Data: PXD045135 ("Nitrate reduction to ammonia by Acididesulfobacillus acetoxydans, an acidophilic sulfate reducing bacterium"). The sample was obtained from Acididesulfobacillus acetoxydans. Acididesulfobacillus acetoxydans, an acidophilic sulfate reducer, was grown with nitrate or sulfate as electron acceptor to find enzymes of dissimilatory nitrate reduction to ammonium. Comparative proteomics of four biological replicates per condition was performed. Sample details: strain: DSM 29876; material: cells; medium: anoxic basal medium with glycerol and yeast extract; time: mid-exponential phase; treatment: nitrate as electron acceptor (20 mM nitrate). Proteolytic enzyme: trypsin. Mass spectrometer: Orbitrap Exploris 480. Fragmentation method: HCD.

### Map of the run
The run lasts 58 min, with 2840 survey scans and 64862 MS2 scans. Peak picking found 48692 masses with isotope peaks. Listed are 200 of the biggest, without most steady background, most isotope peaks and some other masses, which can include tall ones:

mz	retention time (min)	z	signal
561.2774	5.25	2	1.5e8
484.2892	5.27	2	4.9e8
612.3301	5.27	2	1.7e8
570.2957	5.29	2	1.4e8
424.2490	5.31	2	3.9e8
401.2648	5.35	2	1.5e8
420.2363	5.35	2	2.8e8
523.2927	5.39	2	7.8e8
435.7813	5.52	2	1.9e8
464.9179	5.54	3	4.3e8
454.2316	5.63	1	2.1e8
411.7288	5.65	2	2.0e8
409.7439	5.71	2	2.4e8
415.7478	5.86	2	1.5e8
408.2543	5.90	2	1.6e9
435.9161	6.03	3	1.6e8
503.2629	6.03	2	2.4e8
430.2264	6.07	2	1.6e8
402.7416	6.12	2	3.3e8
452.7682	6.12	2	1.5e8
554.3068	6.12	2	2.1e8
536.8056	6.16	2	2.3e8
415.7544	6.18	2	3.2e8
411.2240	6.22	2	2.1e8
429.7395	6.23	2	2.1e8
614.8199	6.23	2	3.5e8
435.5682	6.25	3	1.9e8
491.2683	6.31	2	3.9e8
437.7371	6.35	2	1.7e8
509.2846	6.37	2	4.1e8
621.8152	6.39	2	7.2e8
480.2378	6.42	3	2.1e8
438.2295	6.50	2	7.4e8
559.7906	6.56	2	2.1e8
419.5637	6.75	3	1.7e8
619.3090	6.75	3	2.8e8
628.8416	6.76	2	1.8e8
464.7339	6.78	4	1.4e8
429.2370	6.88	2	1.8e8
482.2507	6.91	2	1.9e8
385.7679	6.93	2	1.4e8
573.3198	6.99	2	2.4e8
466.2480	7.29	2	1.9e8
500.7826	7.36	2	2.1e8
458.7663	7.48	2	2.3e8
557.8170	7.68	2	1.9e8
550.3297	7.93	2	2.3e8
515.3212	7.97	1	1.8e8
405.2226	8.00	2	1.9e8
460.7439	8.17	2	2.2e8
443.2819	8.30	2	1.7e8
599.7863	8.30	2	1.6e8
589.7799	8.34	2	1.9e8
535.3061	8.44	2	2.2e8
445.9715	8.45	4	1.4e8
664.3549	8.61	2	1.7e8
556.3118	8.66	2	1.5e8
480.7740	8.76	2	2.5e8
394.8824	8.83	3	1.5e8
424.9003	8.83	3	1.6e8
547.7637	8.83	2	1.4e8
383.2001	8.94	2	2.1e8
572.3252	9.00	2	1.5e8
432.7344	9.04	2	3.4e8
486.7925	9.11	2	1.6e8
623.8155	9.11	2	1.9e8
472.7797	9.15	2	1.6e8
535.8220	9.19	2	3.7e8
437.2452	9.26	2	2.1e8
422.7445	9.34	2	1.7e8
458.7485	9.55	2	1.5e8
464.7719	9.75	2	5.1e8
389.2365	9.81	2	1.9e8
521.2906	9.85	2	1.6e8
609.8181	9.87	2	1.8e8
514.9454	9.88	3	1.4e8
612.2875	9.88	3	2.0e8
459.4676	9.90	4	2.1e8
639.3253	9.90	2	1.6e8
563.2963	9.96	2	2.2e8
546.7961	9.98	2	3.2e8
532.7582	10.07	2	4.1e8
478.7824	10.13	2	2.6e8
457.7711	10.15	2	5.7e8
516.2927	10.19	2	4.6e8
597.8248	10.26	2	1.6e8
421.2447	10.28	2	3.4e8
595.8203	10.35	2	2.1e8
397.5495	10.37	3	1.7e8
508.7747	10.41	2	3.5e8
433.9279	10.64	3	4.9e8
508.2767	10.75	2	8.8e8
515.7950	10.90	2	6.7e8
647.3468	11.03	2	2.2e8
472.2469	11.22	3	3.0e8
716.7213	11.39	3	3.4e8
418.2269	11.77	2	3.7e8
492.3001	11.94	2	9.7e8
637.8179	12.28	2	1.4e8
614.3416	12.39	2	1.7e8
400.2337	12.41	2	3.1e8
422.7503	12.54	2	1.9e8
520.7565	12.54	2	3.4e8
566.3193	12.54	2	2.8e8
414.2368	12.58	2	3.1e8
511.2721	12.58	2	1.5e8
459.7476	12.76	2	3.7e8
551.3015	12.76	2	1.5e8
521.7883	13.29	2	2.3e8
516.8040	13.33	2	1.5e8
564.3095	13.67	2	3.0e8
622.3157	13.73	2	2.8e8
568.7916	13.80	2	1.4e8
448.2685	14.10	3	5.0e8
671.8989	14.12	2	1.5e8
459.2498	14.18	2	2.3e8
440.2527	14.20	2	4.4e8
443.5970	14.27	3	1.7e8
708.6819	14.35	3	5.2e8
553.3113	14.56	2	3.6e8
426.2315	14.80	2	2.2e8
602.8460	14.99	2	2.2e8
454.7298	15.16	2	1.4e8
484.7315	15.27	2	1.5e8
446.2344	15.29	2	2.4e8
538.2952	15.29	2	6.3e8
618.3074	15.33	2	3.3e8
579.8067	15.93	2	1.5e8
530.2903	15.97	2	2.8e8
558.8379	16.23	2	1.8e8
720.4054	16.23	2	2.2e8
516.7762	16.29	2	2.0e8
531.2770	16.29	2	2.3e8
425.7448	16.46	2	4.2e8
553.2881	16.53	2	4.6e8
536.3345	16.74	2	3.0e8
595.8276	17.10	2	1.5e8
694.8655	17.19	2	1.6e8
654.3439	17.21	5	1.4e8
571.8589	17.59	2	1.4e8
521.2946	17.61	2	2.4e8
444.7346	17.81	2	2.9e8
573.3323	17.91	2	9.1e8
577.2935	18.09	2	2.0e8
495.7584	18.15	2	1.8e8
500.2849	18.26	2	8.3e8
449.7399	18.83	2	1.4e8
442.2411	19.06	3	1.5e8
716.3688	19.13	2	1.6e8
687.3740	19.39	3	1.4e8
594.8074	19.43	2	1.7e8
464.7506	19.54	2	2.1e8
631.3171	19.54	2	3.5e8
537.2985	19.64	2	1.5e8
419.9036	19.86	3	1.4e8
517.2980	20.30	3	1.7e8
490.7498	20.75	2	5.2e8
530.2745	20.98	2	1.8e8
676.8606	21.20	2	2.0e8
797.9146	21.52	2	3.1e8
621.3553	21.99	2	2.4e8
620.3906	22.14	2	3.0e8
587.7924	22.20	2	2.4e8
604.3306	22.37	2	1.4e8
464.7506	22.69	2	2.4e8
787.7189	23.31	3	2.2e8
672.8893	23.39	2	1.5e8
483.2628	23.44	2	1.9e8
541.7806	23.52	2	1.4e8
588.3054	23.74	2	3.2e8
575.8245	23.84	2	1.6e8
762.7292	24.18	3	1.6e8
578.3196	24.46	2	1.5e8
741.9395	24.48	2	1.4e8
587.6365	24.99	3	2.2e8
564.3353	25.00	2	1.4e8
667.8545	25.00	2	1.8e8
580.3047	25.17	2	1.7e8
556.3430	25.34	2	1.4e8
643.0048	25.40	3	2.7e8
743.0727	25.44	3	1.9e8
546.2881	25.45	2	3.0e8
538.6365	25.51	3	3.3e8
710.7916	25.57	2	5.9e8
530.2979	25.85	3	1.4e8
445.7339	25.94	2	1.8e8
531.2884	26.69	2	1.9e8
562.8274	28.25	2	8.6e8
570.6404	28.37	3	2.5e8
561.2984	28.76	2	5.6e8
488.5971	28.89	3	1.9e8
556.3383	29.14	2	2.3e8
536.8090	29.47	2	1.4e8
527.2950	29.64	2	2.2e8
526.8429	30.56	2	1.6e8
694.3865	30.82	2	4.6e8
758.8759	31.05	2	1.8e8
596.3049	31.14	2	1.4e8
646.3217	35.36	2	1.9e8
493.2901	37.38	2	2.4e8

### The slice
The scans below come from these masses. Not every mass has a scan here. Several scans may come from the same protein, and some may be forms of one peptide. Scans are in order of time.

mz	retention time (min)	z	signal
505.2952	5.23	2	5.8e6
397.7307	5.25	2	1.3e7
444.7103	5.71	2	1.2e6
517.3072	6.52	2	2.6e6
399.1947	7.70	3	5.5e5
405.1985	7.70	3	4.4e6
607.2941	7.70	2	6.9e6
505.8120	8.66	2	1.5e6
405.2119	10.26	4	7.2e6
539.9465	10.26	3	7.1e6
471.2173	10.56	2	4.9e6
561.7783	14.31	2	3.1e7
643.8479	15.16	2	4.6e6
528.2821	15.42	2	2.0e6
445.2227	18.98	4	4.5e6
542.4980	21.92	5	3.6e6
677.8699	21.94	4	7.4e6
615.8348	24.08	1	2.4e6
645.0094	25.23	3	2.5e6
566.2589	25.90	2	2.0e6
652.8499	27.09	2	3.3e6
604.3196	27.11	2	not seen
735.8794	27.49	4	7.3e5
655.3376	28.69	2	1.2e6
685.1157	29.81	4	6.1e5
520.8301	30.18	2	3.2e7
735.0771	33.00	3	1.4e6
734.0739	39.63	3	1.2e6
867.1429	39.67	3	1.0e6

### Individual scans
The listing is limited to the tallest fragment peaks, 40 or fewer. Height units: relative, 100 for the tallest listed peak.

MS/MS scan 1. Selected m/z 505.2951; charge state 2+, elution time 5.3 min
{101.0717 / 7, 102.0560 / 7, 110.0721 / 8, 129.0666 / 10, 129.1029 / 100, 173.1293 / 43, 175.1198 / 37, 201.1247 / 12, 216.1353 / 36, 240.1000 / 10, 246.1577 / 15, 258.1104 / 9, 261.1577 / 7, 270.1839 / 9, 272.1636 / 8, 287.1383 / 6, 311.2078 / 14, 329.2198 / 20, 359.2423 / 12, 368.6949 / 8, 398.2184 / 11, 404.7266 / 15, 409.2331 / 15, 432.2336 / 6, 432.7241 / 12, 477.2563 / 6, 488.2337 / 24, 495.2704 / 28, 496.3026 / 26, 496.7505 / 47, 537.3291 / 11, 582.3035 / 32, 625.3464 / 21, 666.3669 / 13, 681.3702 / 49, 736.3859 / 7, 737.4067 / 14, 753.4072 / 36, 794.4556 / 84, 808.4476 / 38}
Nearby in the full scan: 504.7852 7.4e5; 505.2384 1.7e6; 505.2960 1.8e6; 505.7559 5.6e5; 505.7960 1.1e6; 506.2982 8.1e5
Explained peaks: 261.1577 y3 | 398.2184 y4 | 495.2704 y5 | 582.3035 y6 | 681.3702 y7 | 794.4556 y8 | 216.1353 b2 | 329.2198 b3 | 129.1029 y1-H2O | 311.2078 b3-H2O | 110.0721 imm H
Rank 1: SKLVSPHGGK (99%)
Source protein: Sulfate adenylyltransferase (sat, A0A8S0WL52)

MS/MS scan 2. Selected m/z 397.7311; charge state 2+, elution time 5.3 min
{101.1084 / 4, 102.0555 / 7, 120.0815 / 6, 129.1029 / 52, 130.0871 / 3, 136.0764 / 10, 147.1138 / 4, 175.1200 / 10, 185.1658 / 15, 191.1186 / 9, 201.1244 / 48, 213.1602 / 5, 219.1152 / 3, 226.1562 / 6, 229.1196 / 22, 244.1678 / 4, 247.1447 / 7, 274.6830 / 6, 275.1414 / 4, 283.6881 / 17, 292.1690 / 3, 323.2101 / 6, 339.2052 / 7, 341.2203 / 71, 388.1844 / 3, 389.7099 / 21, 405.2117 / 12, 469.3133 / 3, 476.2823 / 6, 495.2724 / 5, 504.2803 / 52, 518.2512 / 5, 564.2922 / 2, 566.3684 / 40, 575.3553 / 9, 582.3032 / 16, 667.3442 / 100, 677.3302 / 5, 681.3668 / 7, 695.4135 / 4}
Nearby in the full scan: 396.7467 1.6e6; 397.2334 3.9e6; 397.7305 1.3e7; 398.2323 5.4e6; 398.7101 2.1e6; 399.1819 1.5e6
Against scan 1, the neutral mass is about 215.13 Da lighter. Recurring here: scan 1's y5, y6 and y7.
Explained peaks: 147.1138 y1 | 495.2724 y5 | 582.3032 y6 | 681.3668 y7 | 213.1602 b2 | 129.1029 y1-H2O | 130.0871 y1-NH3 | 564.2922 y6-H2O | 185.1658 a2 | 101.1084 imm K
Rank 1: LVSPHGGK (90%)
Source protein: Sulfate adenylyltransferase (sat, A0A8S0WL52)

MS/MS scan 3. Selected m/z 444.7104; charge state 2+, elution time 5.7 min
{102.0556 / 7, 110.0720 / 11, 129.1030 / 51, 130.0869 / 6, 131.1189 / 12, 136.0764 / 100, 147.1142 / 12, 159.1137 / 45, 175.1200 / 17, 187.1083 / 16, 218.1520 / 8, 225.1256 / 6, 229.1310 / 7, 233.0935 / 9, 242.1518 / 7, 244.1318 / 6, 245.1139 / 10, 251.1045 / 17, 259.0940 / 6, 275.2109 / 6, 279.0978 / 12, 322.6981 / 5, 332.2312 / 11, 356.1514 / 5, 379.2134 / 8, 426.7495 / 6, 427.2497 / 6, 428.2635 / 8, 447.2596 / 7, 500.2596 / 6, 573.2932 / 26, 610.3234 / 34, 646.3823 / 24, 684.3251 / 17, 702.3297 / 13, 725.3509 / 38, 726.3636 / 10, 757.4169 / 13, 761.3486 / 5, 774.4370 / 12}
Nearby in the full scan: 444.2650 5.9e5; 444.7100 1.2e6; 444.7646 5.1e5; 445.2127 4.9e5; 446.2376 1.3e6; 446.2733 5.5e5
Explained peaks: 147.1142 y1 | 332.2312 y3 | 447.2596 y4 | 610.3234 y5 | 725.3509 y6 | 279.0978 b2 | 129.1030 y1-H2O | 130.0869 y1-NH3 | 187.1083 y2-NH3 | 251.1045 a2 | 244.1318 internal DK | 136.0764 imm Y
Rank 1: YDYDKGK (99%)
Source protein: Sulfate adenylyltransferase (sat, A0A8S0WL52)

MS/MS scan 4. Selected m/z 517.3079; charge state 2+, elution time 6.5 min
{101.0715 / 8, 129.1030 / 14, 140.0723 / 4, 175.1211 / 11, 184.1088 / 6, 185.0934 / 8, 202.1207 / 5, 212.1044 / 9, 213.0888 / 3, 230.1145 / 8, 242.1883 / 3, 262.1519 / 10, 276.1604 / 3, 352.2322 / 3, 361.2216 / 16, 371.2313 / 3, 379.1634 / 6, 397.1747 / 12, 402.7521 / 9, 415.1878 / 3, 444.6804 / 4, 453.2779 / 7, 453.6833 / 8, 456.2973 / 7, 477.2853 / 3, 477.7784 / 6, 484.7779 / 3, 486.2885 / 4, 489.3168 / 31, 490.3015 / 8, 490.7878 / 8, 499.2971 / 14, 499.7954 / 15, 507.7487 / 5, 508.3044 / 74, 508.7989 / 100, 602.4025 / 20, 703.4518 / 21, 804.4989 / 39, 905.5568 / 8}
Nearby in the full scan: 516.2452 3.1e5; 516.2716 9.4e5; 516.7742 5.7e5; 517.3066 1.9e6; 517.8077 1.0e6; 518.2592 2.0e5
Explained peaks: 175.1211 y1 | 262.1519 y2 | 361.2216 y3 | 489.3168 y4 | 602.4025 y5 | 703.4518 y6 | 352.2322 y6(2+) | 804.4989 y7 | 402.7521 y7(2+) | 905.5568 y8 | 453.2779 y8(2+) | 230.1145 b2 | 212.1044 b2-H2O | 213.0888 b2-NH3 | 415.1878 b4-NH3 | 101.0715 a1 | 202.1207 a2 | 508.3044 precursor-H2O(2+) | 508.7989 precursor-NH3(2+) | 242.1883 internal LK
Rank 1: QTTTLKVSR (99%)
Source protein: Dihydroxy-acid dehydratase (ilvD, A0A8S0VX72)

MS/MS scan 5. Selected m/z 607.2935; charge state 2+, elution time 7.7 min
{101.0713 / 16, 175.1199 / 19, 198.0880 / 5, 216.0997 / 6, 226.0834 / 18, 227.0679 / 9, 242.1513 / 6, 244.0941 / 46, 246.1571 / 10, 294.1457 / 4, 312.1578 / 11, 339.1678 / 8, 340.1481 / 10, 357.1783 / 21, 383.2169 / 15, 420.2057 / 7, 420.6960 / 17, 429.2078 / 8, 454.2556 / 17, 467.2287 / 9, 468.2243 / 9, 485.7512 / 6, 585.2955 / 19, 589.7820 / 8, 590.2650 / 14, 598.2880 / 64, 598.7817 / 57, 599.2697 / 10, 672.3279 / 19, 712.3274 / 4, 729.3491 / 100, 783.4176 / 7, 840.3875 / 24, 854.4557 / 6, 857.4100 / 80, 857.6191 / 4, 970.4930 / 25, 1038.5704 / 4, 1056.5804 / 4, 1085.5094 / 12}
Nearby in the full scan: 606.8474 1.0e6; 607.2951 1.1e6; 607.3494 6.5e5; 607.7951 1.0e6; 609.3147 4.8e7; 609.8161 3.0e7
Explained peaks: 175.1199 y1 | 246.1571 y2 | 383.2169 y3 | 454.2556 y4 | 585.2955 y5 | 672.3279 y6 | 729.3491 y7 | 857.4100 y8 | 429.2078 y8(2+) | 970.4930 y9 | 485.7512 y9(2+) | 244.0941 b2 | 357.1783 b3 | 712.3274 y7-NH3 | 840.3875 y8-NH3 | 420.2057 y8-H2O(2+) | 420.6960 y8-NH3(2+) | 226.0834 b2-H2O | 227.0679 b2-NH3 | 339.1678 b3-H2O | 340.1481 b3-NH3 | 467.2287 b4-H2O | 101.0713 a1 | 216.0997 a2 | 598.2880 precursor-H2O(2+) | 598.7817 precursor-NH3(2+) | 242.1513 internal IQ
Rank 1: QDIQGSMAHAR (99%)
Source protein: Argininosuccinate lyase (argH, A0A8S0WM05)
Looks chimeric with: RLAANQEAIAR [z=2] - 783.4176 b7 | 854.4557 b8 | 1038.5704 b10 | 1056.5804 y10

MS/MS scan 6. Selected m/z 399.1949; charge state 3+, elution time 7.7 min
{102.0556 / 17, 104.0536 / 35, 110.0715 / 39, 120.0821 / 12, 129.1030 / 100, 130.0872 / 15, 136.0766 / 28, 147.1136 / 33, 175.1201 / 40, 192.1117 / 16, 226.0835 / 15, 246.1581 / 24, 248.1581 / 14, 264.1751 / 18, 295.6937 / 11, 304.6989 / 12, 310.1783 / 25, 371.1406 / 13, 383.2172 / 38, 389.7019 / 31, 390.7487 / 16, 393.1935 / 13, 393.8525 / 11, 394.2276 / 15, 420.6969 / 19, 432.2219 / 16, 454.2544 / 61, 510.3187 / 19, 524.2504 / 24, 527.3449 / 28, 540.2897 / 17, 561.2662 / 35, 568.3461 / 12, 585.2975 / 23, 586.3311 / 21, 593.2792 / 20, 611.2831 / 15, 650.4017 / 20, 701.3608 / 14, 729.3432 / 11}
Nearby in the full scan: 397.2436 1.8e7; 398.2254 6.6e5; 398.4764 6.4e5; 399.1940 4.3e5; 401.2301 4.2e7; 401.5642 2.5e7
Compared with scan 5, the neutral mass is about 18.01 Da lighter. The peaks in common include that scan's y1, y2, y3, y4, y5 and y7. Shifted by that mass: scan 5's b2 to 226.0835.
Explained peaks: 175.1201 y1 | 246.1581 y2 | 383.2172 y3 | 192.1117 y3(2+) | 454.2544 y4 | 585.2975 y5 | 729.3432 y7 | 226.0835 b2 | 524.2504 b5 | 611.2831 b6 | 420.6969 y8-NH3(2+) | 393.1935 precursor-H2O(3+) | 104.0536 imm M | 110.0715 imm H
Rank 1: QD(-18.01)IQGSMAHAR (80%); alternatively other (20%)
Source protein: Argininosuccinate lyase (argH, A0A8S0WM05), if the peptide is right

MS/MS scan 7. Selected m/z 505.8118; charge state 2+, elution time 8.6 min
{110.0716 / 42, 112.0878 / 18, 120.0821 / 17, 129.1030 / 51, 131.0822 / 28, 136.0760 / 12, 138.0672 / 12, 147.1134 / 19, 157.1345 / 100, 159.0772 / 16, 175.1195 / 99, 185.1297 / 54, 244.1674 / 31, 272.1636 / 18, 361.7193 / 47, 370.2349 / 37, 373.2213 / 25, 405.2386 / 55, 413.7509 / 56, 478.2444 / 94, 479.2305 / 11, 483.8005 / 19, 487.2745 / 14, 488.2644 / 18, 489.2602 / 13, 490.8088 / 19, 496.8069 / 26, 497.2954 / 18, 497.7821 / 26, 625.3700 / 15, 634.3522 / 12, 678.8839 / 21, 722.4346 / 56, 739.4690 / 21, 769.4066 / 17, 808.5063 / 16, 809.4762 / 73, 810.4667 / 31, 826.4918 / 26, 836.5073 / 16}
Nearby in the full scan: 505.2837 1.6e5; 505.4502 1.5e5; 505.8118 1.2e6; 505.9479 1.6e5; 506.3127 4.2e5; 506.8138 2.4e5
Explained peaks: 175.1195 y1 | 373.2213 y3 | 739.4690 y6 | 370.2349 y6(2+) | 826.4918 y7 | 413.7509 y7(2+) | 185.1297 b2 | 272.1636 b3 | 836.5073 b8 | 625.3700 y5-NH3 | 722.4346 y6-NH3 | 361.7193 y6-NH3(2+) | 809.4762 y7-NH3 | 405.2386 y7-NH3(2+) | 157.1345 a2 | 244.1674 a3 | 808.5063 a8 | 496.8069 precursor-H2O(2+) | 497.2954 precursor-NH3(2+) | 112.0878 imm R-NH3
Rank 1: AISPIRPTR (90%)
Source protein: Uncharacterized protein (DEACI_1095, A0A8S0WEY0)

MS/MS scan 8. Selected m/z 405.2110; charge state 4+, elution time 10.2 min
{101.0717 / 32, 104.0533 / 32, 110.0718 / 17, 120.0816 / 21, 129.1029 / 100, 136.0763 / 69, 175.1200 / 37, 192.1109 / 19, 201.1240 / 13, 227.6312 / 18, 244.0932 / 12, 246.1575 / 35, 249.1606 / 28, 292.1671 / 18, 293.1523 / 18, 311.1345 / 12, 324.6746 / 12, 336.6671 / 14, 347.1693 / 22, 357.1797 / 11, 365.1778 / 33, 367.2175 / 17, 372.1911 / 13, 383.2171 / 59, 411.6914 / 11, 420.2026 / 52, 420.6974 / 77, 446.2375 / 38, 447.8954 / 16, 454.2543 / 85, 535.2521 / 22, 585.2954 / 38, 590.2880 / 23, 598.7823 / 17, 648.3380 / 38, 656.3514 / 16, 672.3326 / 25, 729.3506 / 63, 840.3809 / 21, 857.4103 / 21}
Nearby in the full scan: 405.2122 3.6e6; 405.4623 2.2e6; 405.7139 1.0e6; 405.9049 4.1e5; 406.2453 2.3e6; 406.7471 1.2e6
Relative to scan 5, the neutral mass is about 404.24 Da heavier. Shared peaks include that scan's y1, y2, y3, y4, y5, y6, y7 and y8. Moved by the same mass: that scan's b2 to 648.3380 (b5 here).
Explained peaks: 175.1200 y1 | 246.1575 y2 | 383.2171 y3 | 192.1109 y3(2+) | 454.2543 y4 | 227.6312 y4(2+) | 585.2954 y5 | 293.1523 y5(2+) | 672.3326 y6 | 336.6671 y6(2+) | 729.3506 y7 | 365.1778 y7(2+) | 857.4103 y8 | 447.8954 y12(3+) | 648.3380 b5 | 324.6746 b5(2+) | 840.3809 y8-NH3 | 420.2026 y8-H2O(2+) | 420.6974 y8-NH3(2+) | 598.7823 y11-NH3(2+) | 249.1606 a2 | 244.0932 internal QD | 292.1671 internal YK | 357.1797 internal QDI | 372.1911 internal KQD | 535.2521 internal YKQD | 101.0717 imm Q | 104.0533 imm M | 110.0718 imm H | 136.0763 imm Y
Rank 1: LYKQDIQGSMAHAR (99%)
Source protein: Argininosuccinate lyase (argH, A0A8S0WM05)

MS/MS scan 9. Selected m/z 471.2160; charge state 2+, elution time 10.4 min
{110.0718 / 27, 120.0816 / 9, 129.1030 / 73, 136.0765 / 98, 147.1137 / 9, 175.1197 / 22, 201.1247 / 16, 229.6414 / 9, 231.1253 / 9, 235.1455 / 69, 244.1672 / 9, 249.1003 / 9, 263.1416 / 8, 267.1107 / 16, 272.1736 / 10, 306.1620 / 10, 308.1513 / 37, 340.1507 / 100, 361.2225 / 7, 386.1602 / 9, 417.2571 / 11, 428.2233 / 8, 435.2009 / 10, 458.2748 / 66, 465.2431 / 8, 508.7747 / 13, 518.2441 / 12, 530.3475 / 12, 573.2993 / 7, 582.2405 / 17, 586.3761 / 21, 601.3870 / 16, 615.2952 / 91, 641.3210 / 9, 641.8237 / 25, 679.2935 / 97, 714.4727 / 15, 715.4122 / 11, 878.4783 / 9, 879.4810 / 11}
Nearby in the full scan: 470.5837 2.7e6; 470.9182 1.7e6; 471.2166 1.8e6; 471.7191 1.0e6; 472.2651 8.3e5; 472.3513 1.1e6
Explained peaks: 175.1197 y1 | 306.1620 y2 | 435.2009 y3 | 582.2405 y4 | 679.2935 y5 | 340.1507 y5(2+) | 263.1416 b2 | 518.2441 y4-CH4SO | 615.2952 y5-CH4SO | 308.1513 y5-CH4SO(2+) | 235.1455 a2 | 136.0765 imm Y
Rank 1: VYPM(+15.99)EMR (98%)
Source protein: Sulfate adenylyltransferase (sat, A0A8S0WL52)
Looks chimeric with: KHEHYEKPSVR [z=3] - 361.2225 y3 | 458.2748 y4 | 715.4122 y6 | 878.4783 y7

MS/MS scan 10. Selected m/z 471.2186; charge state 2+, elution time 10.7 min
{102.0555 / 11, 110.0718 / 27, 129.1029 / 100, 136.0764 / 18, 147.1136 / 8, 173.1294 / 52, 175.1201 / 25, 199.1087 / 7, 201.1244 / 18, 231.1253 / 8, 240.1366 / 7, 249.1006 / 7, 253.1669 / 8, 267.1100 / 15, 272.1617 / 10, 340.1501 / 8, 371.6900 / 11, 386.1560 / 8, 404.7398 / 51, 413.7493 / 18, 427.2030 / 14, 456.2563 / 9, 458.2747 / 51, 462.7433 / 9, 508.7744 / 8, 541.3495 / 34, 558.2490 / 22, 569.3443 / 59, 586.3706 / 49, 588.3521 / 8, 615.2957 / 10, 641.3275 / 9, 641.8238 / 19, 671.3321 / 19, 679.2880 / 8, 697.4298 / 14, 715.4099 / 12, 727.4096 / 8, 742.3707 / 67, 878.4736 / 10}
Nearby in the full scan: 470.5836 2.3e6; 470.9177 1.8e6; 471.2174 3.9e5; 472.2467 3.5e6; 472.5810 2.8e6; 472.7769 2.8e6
Explained peaks: 175.1201 y1 | 679.2880 y5 | 340.1501 y5(2+) | 615.2957 y5-CH4SO | 102.0555 imm E | 136.0764 imm Y
Rank 1: VYPM(+15.99)EMR (45%); alternatively VYPMEM(+15.99)R (45%); alternatively other (10%)
Source protein: Sulfate adenylyltransferase (sat, A0A8S0WL52)
Looks chimeric with: KHEHYEKPSVR [z=3] - 458.2747 y4 | 586.3706 y5 | 715.4099 y6 | 878.4736 y7

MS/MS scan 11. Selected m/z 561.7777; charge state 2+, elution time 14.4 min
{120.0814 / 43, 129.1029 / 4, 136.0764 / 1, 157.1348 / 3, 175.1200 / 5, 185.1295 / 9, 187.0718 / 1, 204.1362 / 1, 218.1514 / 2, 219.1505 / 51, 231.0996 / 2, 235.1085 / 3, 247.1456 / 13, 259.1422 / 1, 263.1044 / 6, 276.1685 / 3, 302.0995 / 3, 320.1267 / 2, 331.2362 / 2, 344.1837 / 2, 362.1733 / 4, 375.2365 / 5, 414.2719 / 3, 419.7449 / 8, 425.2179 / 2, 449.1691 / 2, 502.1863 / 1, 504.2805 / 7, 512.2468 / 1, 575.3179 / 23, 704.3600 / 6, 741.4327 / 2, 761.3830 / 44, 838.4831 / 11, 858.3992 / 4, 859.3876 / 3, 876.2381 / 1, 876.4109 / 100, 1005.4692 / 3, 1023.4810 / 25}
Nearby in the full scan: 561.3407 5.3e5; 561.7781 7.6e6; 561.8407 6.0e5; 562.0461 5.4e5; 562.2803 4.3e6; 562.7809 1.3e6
Explained peaks: 175.1200 y1 | 276.1685 y2 | 375.2365 y3 | 504.2805 y4 | 575.3179 y5 | 704.3600 y6 | 761.3830 y7 | 876.4109 y8 | 1023.4810 y9 | 512.2468 y9(2+) | 247.1456 b2 | 362.1733 b3 | 259.1422 y2-NH3 | 858.3992 y8-H2O | 859.3876 y8-NH3 | 1005.4692 y9-H2O | 219.1505 a2 | 187.0718 internal GE | 235.1085 internal FD-CO | 263.1044 internal FD | 302.0995 internal DGE | 320.1267 internal FDG | 449.1691 internal FDGE | 120.0814 imm F
Rank 1: VFDGEAEVTR (99%)
Source protein: Dihydroxy-acid dehydratase (ilvD, A0A8S0VX72)

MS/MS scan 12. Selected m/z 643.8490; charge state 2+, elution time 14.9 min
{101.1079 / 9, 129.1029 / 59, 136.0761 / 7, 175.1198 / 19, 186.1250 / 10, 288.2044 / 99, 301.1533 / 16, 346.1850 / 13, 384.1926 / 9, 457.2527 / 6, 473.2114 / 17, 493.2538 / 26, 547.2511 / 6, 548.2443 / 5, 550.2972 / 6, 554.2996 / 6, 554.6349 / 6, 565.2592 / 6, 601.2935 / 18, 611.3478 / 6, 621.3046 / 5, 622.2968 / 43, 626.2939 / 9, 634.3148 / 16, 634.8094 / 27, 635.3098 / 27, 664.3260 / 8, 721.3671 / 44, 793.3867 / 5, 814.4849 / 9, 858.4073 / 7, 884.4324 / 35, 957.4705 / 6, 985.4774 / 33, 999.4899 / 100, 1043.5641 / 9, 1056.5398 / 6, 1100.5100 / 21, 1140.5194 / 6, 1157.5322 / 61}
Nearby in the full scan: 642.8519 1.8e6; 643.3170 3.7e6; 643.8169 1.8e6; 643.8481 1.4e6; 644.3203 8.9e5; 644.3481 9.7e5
Explained peaks: 175.1198 y1 | 288.2044 y2 | 814.4849 y7 | 473.2114 b4 | 999.4899 b9
Rank 1: SRNDQVALDLR (90%)
Source protein: Argininosuccinate lyase (argH, A0A8S0WM05)
Looks chimeric with: KGDTYVEFGGGR [z=2] - 186.1250 b2 | 301.1533 b3 | 346.1850 y4 | 493.2538 y5 | 622.2968 y6 | 721.3671 y7 | 884.4324 y8 | 985.4774 y9 | 1100.5100 y10 | 1157.5322 y11

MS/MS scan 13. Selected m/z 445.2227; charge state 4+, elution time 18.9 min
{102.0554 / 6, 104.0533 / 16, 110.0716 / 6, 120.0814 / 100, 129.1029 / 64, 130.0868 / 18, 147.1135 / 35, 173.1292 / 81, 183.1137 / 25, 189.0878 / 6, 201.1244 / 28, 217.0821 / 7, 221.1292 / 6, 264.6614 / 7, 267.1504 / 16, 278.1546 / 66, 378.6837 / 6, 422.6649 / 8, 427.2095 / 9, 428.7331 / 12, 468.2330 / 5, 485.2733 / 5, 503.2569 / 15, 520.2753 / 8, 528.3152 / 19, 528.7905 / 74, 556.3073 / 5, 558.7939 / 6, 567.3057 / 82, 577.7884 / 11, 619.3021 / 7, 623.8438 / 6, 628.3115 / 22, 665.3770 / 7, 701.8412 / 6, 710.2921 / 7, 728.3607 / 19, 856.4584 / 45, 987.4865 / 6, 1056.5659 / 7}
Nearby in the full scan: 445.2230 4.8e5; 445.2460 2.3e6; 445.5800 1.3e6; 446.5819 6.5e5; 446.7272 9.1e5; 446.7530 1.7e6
Explained peaks: 147.1135 y1 | 528.3152 y5 | 264.6614 y5(2+) | 665.3770 y6 | 520.2753 y9(2+) | 577.7884 y10(2+) | 628.3115 y11(2+) | 701.8412 y12(2+) | 468.2330 y12(3+) | 129.1029 y1-H2O | 130.0868 y1-NH3 | 619.3021 y11-H2O(2+) | 102.0554 a1 | 201.1244 a2 | 104.0533 imm M | 110.0716 imm H | 120.0814 imm F
Rank 1: EVFFTDDMKHPGVQK (99%)
Source protein: Sulfate adenylyltransferase (sat, A0A8S0WL52)

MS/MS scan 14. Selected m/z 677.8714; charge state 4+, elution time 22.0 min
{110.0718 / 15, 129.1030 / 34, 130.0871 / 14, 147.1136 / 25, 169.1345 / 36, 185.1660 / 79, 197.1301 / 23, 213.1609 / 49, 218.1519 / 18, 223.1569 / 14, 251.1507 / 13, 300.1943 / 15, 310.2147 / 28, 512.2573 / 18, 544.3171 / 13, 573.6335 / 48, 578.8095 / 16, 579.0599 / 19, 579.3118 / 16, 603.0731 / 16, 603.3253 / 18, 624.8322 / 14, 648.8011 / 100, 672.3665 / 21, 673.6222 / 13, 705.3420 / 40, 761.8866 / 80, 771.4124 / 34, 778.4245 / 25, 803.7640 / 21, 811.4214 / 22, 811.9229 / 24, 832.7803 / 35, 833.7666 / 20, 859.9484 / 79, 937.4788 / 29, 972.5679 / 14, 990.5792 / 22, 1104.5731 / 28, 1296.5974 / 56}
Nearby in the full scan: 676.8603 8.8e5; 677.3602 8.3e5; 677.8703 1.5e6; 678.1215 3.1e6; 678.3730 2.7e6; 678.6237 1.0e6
Explained peaks: 147.1136 y1 | 218.1519 y2 | 512.2573 y4 | 1296.5974 y11 | 648.8011 y11(2+) | 705.3420 y12(2+) | 761.8866 y13(2+) | 811.4214 y14(2+) | 859.9484 y15(2+) | 573.6335 y15(3+) | 771.4124 y21(3+) | 803.7640 y22(3+) | 603.0731 y22(4+) | 832.7803 y23(3+) | 624.8322 y23(4+) | 213.1609 b2 | 300.1943 b3 | 990.5792 b10 | 544.3171 b11(2+) | 129.1030 y1-H2O | 130.0871 y1-NH3 | 972.5679 b10-H2O | 185.1660 a2 | 169.1345 internal PV-CO | 197.1301 internal PV | 310.2147 internal PVL | 110.0718 imm H | 603.3253 y22(4+)+i | 811.9229 y14(2+)+i
Rank 1: LVSPHGGKLTPVLLPESERADYMAK (90%)
Source protein: Sulfate adenylyltransferase (sat, A0A8S0WL52)

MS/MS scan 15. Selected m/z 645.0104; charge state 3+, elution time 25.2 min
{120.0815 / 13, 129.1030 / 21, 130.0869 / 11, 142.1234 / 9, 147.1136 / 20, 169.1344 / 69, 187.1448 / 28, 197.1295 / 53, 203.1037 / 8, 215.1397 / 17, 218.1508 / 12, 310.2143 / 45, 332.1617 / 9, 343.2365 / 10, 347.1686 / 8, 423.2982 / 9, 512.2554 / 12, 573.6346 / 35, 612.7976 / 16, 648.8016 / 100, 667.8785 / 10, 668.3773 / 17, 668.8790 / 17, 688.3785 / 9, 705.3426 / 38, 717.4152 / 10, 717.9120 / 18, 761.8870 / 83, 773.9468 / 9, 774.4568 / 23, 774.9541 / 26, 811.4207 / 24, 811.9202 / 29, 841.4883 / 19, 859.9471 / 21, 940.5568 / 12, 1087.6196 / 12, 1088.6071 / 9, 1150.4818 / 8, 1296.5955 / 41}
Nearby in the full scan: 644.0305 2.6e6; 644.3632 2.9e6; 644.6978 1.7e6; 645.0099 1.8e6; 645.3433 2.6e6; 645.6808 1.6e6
Compared with scan 14, this peptide measures about 775.45 Da lighter. The peaks in common include that scan's y4, y11, y11(2+), y12(2+), y13(2+), y14(2+), y15(2+) and y15(3+).
Explained peaks: 147.1136 y1 | 218.1508 y2 | 512.2554 y4 | 1296.5955 y11 | 648.8016 y11(2+) | 705.3426 y12(2+) | 761.8870 y13(2+) | 811.4207 y14(2+) | 859.9471 y15(2+) | 573.6346 y15(3+) | 215.1397 b2 | 129.1030 y1-H2O | 130.0869 y1-NH3 | 332.1617 y3-NH3 | 197.1295 b2-H2O | 187.1448 a2 | 310.2143 internal PVL | 423.2982 internal PVLL | 811.9202 y14(2+)+i
Rank 1: LTPVLLPESERADYMAK (99%)
Source protein: Sulfate adenylyltransferase (sat, A0A8S0WL52)

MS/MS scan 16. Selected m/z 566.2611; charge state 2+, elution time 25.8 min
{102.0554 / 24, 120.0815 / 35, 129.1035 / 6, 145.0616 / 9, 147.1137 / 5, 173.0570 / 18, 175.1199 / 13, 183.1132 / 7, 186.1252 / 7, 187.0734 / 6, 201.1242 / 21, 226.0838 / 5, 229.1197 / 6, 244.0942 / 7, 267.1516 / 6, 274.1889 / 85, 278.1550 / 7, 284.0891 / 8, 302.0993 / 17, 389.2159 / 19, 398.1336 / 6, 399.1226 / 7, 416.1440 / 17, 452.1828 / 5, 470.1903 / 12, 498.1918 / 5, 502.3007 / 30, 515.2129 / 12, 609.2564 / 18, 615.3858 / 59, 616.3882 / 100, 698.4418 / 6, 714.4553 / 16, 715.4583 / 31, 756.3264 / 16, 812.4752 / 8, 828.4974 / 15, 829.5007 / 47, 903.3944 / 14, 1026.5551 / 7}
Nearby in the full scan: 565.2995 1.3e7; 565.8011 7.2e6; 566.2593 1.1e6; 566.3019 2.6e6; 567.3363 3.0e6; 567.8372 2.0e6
Explained peaks: 147.1137 y1 | 278.1550 y2 | 609.2564 y5 | 756.3264 y6 | 903.3944 y7 | 229.1197 b2 | 129.1035 y1-H2O | 102.0554 a1 | 201.1242 a2 | 120.0815 imm F
Rank 1: EVFFTDDMK (99%)
Source protein: Sulfate adenylyltransferase (sat, A0A8S0WL52)
Looks chimeric with: DGENVLLDVR [z=2] - 173.0570 b2 | 175.1199 y1 | 274.1889 y2 | 302.0993 b3 | 389.2159 y3 | 416.1440 b4 | 502.3007 y4 | 515.2129 b5 | 615.3858 y5 | 714.4553 y6 | 828.4974 y7

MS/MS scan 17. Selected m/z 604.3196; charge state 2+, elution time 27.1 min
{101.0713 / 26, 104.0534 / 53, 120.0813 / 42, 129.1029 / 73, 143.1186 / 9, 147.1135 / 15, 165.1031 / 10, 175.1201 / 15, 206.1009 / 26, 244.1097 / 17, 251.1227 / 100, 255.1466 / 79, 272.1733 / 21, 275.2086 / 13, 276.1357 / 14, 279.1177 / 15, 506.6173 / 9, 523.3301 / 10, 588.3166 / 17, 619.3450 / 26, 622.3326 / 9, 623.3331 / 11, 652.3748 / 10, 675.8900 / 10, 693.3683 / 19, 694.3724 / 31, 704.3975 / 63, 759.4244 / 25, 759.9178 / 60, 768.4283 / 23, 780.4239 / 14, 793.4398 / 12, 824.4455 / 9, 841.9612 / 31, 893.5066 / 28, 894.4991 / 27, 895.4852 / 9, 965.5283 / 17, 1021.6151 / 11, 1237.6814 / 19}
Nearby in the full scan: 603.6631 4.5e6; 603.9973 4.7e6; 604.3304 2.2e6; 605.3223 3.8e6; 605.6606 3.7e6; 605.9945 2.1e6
Explained peaks: 175.1201 y1 | 622.3326 y5 | 693.3683 y6 | 244.1097 b2 | 101.0713 imm Q | 120.0813 imm F
Rank 1: GWATVAAFQTR (90%)
Source protein: Sulfate adenylyltransferase (sat, A0A8S0WL52)

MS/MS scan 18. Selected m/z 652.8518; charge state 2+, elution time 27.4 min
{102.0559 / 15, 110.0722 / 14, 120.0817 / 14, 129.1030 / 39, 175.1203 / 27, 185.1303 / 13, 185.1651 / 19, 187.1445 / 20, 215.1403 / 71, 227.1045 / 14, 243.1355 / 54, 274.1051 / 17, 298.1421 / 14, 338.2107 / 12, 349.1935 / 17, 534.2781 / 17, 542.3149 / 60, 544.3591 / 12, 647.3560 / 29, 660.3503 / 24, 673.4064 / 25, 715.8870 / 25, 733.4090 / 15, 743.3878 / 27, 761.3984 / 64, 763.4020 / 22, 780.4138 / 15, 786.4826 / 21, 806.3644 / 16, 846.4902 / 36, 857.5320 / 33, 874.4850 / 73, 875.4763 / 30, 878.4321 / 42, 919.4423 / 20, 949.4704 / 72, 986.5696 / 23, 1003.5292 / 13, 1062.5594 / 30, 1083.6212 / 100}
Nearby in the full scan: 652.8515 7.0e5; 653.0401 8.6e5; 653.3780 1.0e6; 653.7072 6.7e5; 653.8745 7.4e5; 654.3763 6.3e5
Explained peaks: 349.1935 y3 | 763.4020 y7 | 878.4321 y8 | 949.4704 y9 | 1062.5594 y10 | 243.1355 b2 | 129.1030 y1-H2O | 338.2107 b3-H2O | 102.0559 a1 | 215.1403 a2 | 274.1051 internal ADS
Rank 1: ELIADSVEVMAK (90%)
Source protein: Dihydroxy-acid dehydratase (ilvD, A0A8S0VX72)
Looks chimeric with: RFVAGETLPEALEQIKR [z=3] - 175.1203 y1 | 544.3591 y4 | 660.3503 b6 | 673.4064 y5 | 761.3984 b7 | 786.4826 y6 | 874.4850 b8 | 986.5696 y8 | 1083.6212 y9

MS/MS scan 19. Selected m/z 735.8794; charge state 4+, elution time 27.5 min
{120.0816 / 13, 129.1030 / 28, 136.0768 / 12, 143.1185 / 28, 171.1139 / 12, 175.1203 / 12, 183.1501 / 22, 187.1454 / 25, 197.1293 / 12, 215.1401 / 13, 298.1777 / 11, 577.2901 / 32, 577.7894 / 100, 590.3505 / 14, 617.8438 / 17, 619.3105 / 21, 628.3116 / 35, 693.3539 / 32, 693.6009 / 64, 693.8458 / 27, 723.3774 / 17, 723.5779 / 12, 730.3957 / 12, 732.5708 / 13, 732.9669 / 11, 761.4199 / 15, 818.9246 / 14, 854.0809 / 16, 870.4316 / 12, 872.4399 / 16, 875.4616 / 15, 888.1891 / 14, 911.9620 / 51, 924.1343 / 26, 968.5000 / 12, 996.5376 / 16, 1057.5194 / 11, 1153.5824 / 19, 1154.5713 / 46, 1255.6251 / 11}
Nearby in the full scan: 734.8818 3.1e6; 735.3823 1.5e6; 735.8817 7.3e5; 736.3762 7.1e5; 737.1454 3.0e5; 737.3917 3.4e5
Explained peaks: 590.3505 y5 | 854.0809 y22(3+) | 924.1343 y24(3+) | 171.1139 b2 | 129.1030 y1-H2O | 1154.5713 y20-H2O(2+) | 143.1185 a2 | 120.0816 imm F | 136.0768 imm Y
Rank 1: GLPLAYNKDMQEDKESVFDAVDTVKK (60%); alternatively other (40%)
Source protein: Argininosuccinate lyase (argH, A0A8S0WM05), if the peptide is right

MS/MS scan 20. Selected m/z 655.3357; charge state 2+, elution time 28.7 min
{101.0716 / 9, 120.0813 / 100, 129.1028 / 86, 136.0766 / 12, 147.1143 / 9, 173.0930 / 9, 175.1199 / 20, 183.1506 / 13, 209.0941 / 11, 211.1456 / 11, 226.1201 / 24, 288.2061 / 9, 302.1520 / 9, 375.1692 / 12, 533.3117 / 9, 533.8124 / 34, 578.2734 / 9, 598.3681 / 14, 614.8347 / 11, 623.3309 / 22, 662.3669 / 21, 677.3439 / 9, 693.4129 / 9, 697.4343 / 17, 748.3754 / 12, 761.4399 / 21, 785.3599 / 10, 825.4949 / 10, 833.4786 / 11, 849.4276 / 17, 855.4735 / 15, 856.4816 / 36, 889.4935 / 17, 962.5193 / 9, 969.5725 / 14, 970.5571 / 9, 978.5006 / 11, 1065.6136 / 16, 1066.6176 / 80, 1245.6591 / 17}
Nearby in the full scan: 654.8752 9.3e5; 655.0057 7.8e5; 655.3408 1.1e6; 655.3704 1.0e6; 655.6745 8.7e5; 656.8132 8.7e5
Explained peaks: 175.1199 y1 | 288.2061 y2 | 662.3669 y5 | 761.4399 y6 | 889.4935 y7 | 598.3681 y5-CH4SO | 697.4343 y6-CH4SO | 825.4949 y7-CH4SO | 375.1692 internal QVM(+15.99) | 101.0716 imm Q | 120.0813 imm F
Rank 1: ESGFQVM(+15.99)NLLR (99%)
Source protein: Dihydroxy-acid dehydratase (ilvD, A0A8S0VX72)

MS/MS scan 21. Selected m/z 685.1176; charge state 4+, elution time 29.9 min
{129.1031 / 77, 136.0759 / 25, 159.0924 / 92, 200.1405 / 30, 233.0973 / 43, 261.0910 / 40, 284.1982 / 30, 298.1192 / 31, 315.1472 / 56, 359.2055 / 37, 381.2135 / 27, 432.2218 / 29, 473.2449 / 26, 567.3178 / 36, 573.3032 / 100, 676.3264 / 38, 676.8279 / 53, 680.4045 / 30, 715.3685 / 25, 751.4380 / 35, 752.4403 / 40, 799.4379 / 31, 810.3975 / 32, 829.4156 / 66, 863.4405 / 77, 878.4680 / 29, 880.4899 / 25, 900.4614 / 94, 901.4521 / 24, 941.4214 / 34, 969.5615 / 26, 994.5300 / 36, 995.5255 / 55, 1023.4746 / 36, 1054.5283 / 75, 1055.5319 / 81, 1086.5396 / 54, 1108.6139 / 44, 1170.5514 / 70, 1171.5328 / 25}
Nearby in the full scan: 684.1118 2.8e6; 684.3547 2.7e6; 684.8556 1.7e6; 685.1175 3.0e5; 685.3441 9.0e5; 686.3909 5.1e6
Explained peaks: 863.4405 y7 | 432.2218 y7(2+) | 359.2055 y9(3+) | 567.3178 b5 | 969.5615 b9 | 799.4379 y7-CH4SO | 473.2449 y8-NH3(2+) | 136.0759 imm Y
Rank 1: EIARPFVGVVNSYTELVPGHM(+15.99)HLR (60%); alternatively other (40%)
Source protein: Dihydroxy-acid dehydratase (ilvD, A0A8S0VX72), if the peptide is right

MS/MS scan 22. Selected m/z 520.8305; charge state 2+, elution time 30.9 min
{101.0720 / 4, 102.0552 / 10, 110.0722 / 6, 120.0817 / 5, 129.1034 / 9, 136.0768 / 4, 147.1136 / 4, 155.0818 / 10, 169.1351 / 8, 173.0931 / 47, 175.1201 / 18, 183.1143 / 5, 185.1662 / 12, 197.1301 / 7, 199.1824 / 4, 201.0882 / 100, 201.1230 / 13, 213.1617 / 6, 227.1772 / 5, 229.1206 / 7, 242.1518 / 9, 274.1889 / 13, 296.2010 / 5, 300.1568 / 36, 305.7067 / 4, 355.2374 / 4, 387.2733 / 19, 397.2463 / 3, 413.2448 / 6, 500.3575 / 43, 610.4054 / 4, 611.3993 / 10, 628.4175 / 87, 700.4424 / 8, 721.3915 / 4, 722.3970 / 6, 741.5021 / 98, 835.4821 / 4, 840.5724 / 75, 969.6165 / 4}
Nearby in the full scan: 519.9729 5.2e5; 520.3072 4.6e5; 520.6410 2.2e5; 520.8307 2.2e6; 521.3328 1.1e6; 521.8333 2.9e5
Explained peaks: 175.1201 y1 | 274.1889 y2 | 387.2733 y3 | 500.3575 y4 | 628.4175 y5 | 741.5021 y6 | 840.5724 y7 | 969.6165 y8 | 201.0882 b2 | 300.1568 b3 | 413.2448 b4 | 173.0931 a2 | 185.1662 internal VL-CO | 199.1824 internal IL-CO | 201.1230 internal EV-CO | 213.1617 internal VL | 227.1772 internal IL | 229.1206 internal EV | 242.1518 internal LQ | 355.2374 internal LQI | 101.0720 imm Q | 102.0552 imm E
Rank 1: AEVLQILVR (99%)
Source protein: Sulfate adenylyltransferase (sat, A0A8S0WL52)

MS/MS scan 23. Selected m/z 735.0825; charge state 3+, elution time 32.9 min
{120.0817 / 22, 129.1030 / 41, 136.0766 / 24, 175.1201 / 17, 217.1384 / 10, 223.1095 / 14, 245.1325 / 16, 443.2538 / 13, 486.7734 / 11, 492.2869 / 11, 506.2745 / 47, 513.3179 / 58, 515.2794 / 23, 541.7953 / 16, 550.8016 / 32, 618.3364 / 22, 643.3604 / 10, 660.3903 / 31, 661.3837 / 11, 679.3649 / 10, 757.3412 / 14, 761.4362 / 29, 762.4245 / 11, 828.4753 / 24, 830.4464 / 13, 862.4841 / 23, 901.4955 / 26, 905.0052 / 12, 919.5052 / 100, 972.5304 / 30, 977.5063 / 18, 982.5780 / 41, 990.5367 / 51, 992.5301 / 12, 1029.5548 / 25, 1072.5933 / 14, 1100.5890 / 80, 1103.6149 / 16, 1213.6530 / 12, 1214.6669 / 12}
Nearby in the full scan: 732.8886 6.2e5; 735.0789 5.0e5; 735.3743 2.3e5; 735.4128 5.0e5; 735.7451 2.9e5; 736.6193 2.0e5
Explained peaks: 175.1201 y1 | 513.3179 y4 | 660.3903 y5 | 761.4362 y6 | 862.4841 y7 | 919.5052 y8 | 990.5367 y9 | 1103.6149 y10 | 618.3364 b5 | 828.4753 b7 | 443.2538 b8(2+) | 972.5304 b9 | 486.7734 b9(2+) | 1029.5548 b10 | 515.2794 b10(2+) | 1100.5890 b11 | 550.8016 b11(2+) | 643.3604 y5-NH3 | 901.4955 y8-H2O | 1214.6669 y12-NH3 | 679.3649 y14-H2O(2+) | 506.2745 b10-H2O(2+) | 541.7953 b11-H2O(2+) | 1072.5933 a11 | 120.0817 imm F
Rank 1: RLNFSPLGSGALAGTTFPLQR (90%)
Source protein: Argininosuccinate lyase (argH, A0A8S0WM05)

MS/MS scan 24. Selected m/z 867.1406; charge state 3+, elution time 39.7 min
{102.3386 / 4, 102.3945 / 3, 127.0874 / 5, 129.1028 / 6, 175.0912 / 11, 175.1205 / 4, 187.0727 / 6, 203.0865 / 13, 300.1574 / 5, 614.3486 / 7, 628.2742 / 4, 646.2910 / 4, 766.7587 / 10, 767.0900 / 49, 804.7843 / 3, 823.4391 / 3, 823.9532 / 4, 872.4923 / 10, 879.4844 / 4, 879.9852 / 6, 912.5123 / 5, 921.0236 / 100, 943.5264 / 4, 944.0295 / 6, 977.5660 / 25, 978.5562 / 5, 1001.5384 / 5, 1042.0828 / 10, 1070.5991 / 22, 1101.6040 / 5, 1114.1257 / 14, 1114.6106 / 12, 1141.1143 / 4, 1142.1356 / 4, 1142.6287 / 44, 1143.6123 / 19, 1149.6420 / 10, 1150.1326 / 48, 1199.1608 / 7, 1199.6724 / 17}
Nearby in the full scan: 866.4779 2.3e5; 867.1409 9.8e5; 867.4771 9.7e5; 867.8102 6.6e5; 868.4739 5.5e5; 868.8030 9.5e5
Explained peaks: 175.1205 y1 | 872.4923 y15(2+) | 921.0236 y16(2+) | 977.5660 y17(2+) | 1042.0828 y18(2+) | 1070.5991 y19(2+) | 1114.1257 y20(2+) | 1142.6287 y21(2+) | 1199.1608 y22(2+) | 203.0865 b2 | 646.2910 b7 | 912.5123 y16-NH3(2+) | 628.2742 b7-H2O | 175.0912 a2 | 187.0727 internal GE | 300.1574 internal GEL | 1199.6724 y22(2+)+i
Rank 1: AMLGSGELPPSEFSRAEVLQILVR (90%)
Source protein: Sulfate adenylyltransferase (sat, A0A8S0WL52)

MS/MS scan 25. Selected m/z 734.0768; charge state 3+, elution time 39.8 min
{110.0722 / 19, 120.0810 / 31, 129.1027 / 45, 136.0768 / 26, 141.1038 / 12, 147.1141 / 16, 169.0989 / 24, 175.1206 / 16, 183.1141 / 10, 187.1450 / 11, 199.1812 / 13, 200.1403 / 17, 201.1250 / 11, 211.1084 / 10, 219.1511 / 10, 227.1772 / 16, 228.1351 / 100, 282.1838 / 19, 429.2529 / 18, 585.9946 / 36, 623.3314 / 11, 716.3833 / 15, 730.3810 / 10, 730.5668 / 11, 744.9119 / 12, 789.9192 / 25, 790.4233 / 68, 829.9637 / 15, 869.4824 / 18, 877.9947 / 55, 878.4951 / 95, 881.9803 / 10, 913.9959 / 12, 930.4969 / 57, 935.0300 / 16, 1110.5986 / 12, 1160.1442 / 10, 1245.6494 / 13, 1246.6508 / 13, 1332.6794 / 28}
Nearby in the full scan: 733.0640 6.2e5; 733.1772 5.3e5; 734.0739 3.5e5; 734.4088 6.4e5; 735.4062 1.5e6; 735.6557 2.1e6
Explained peaks: 147.1141 y1 | 790.4233 y7 | 1245.6494 y12 | 623.3314 y12(2+) | 1332.6794 y13 | 716.3833 y14(2+) | 789.9192 y15(2+) | 881.9803 y17(2+) | 930.4969 y18(2+) | 228.1351 b2 | 129.1027 y1-H2O | 211.1084 b2-NH3 | 200.1403 a2 | 141.1038 internal PA-CO | 169.0989 internal PA | 282.1838 internal LPA | 429.2529 internal PAIF | 120.0810 imm F | 1246.6508 y12+i
Rank 1: LNLPAIFVSGGPMLPGRFEGK (90%)
Source protein: Dihydroxy-acid dehydratase (ilvD, A0A8S0VX72)

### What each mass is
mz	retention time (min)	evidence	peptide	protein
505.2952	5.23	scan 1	SKLVSPHGGK	sat
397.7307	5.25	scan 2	LVSPHGGK	sat
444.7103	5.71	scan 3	YDYDKGK	sat
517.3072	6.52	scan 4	QTTTLKVSR	ilvD
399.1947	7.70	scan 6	QD(-18.01)IQGSMAHAR (uncertain)	argH, if the peptide is right
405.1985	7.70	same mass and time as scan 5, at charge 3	QDIQGSMAHAR	argH
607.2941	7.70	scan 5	QDIQGSMAHAR	argH
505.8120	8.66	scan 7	AISPIRPTR	Uncharacterized protein (A0A8S0WEY0)
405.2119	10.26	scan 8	LYKQDIQGSMAHAR	argH
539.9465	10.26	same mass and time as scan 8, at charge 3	LYKQDIQGSMAHAR	argH
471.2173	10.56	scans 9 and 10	VYPM(+15.99)EMR	sat
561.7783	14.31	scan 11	VFDGEAEVTR	ilvD
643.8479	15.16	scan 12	SRNDQVALDLR	argH
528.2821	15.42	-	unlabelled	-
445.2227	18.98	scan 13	EVFFTDDMKHPGVQK	sat
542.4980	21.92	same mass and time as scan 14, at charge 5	LVSPHGGKLTPVLLPESERADYMAK	sat
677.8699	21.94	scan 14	LVSPHGGKLTPVLLPESERADYMAK	sat
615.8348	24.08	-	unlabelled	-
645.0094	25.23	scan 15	LTPVLLPESERADYMAK	sat
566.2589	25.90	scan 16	EVFFTDDMK	sat
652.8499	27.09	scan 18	ELIADSVEVMAK	ilvD
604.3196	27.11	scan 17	GWATVAAFQTR	sat
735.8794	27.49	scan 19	GLPLAYNKDMQEDKESVFDAVDTVKK (uncertain)	argH, if the peptide is right
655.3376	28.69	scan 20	ESGFQVM(+15.99)NLLR	ilvD
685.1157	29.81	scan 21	EIARPFVGVVNSYTELVPGHM(+15.99)HLR (uncertain)	ilvD, if the peptide is right
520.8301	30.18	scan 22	AEVLQILVR	sat
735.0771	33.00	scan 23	RLNFSPLGSGALAGTTFPLQR	argH
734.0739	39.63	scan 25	LNLPAIFVSGGPMLPGRFEGK	ilvD
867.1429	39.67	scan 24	AMLGSGELPPSEFSRAEVLQILVR	sat

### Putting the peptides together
- Scans 1, 2, 3, 9, 10, 13, 14, 15, 16, 17, 22 and 24: 11 peptides of Sulfate adenylyltransferase (sat, A0A8S0WL52). These scans cover residues 3-29, 123-129, 133-147, 190-200, 261-267 and 361-384 of its 390 residues.
- Scans 4, 11, 18, 20 and 25: 5 peptides of Dihydroxy-acid dehydratase (ilvD, A0A8S0VX72). These scans cover residues 106-117, 144-164, 241-251, 416-425 and 532-540 of its 567 residues. Scan 21 may belong here too.
- Scans 5, 8, 12 and 23: 4 peptides of Argininosuccinate lyase (argH, A0A8S0WM05). These scans cover residues 29-42, 107-117 and 188-208 of its 460 residues. Scans 6 and 19 may belong here too.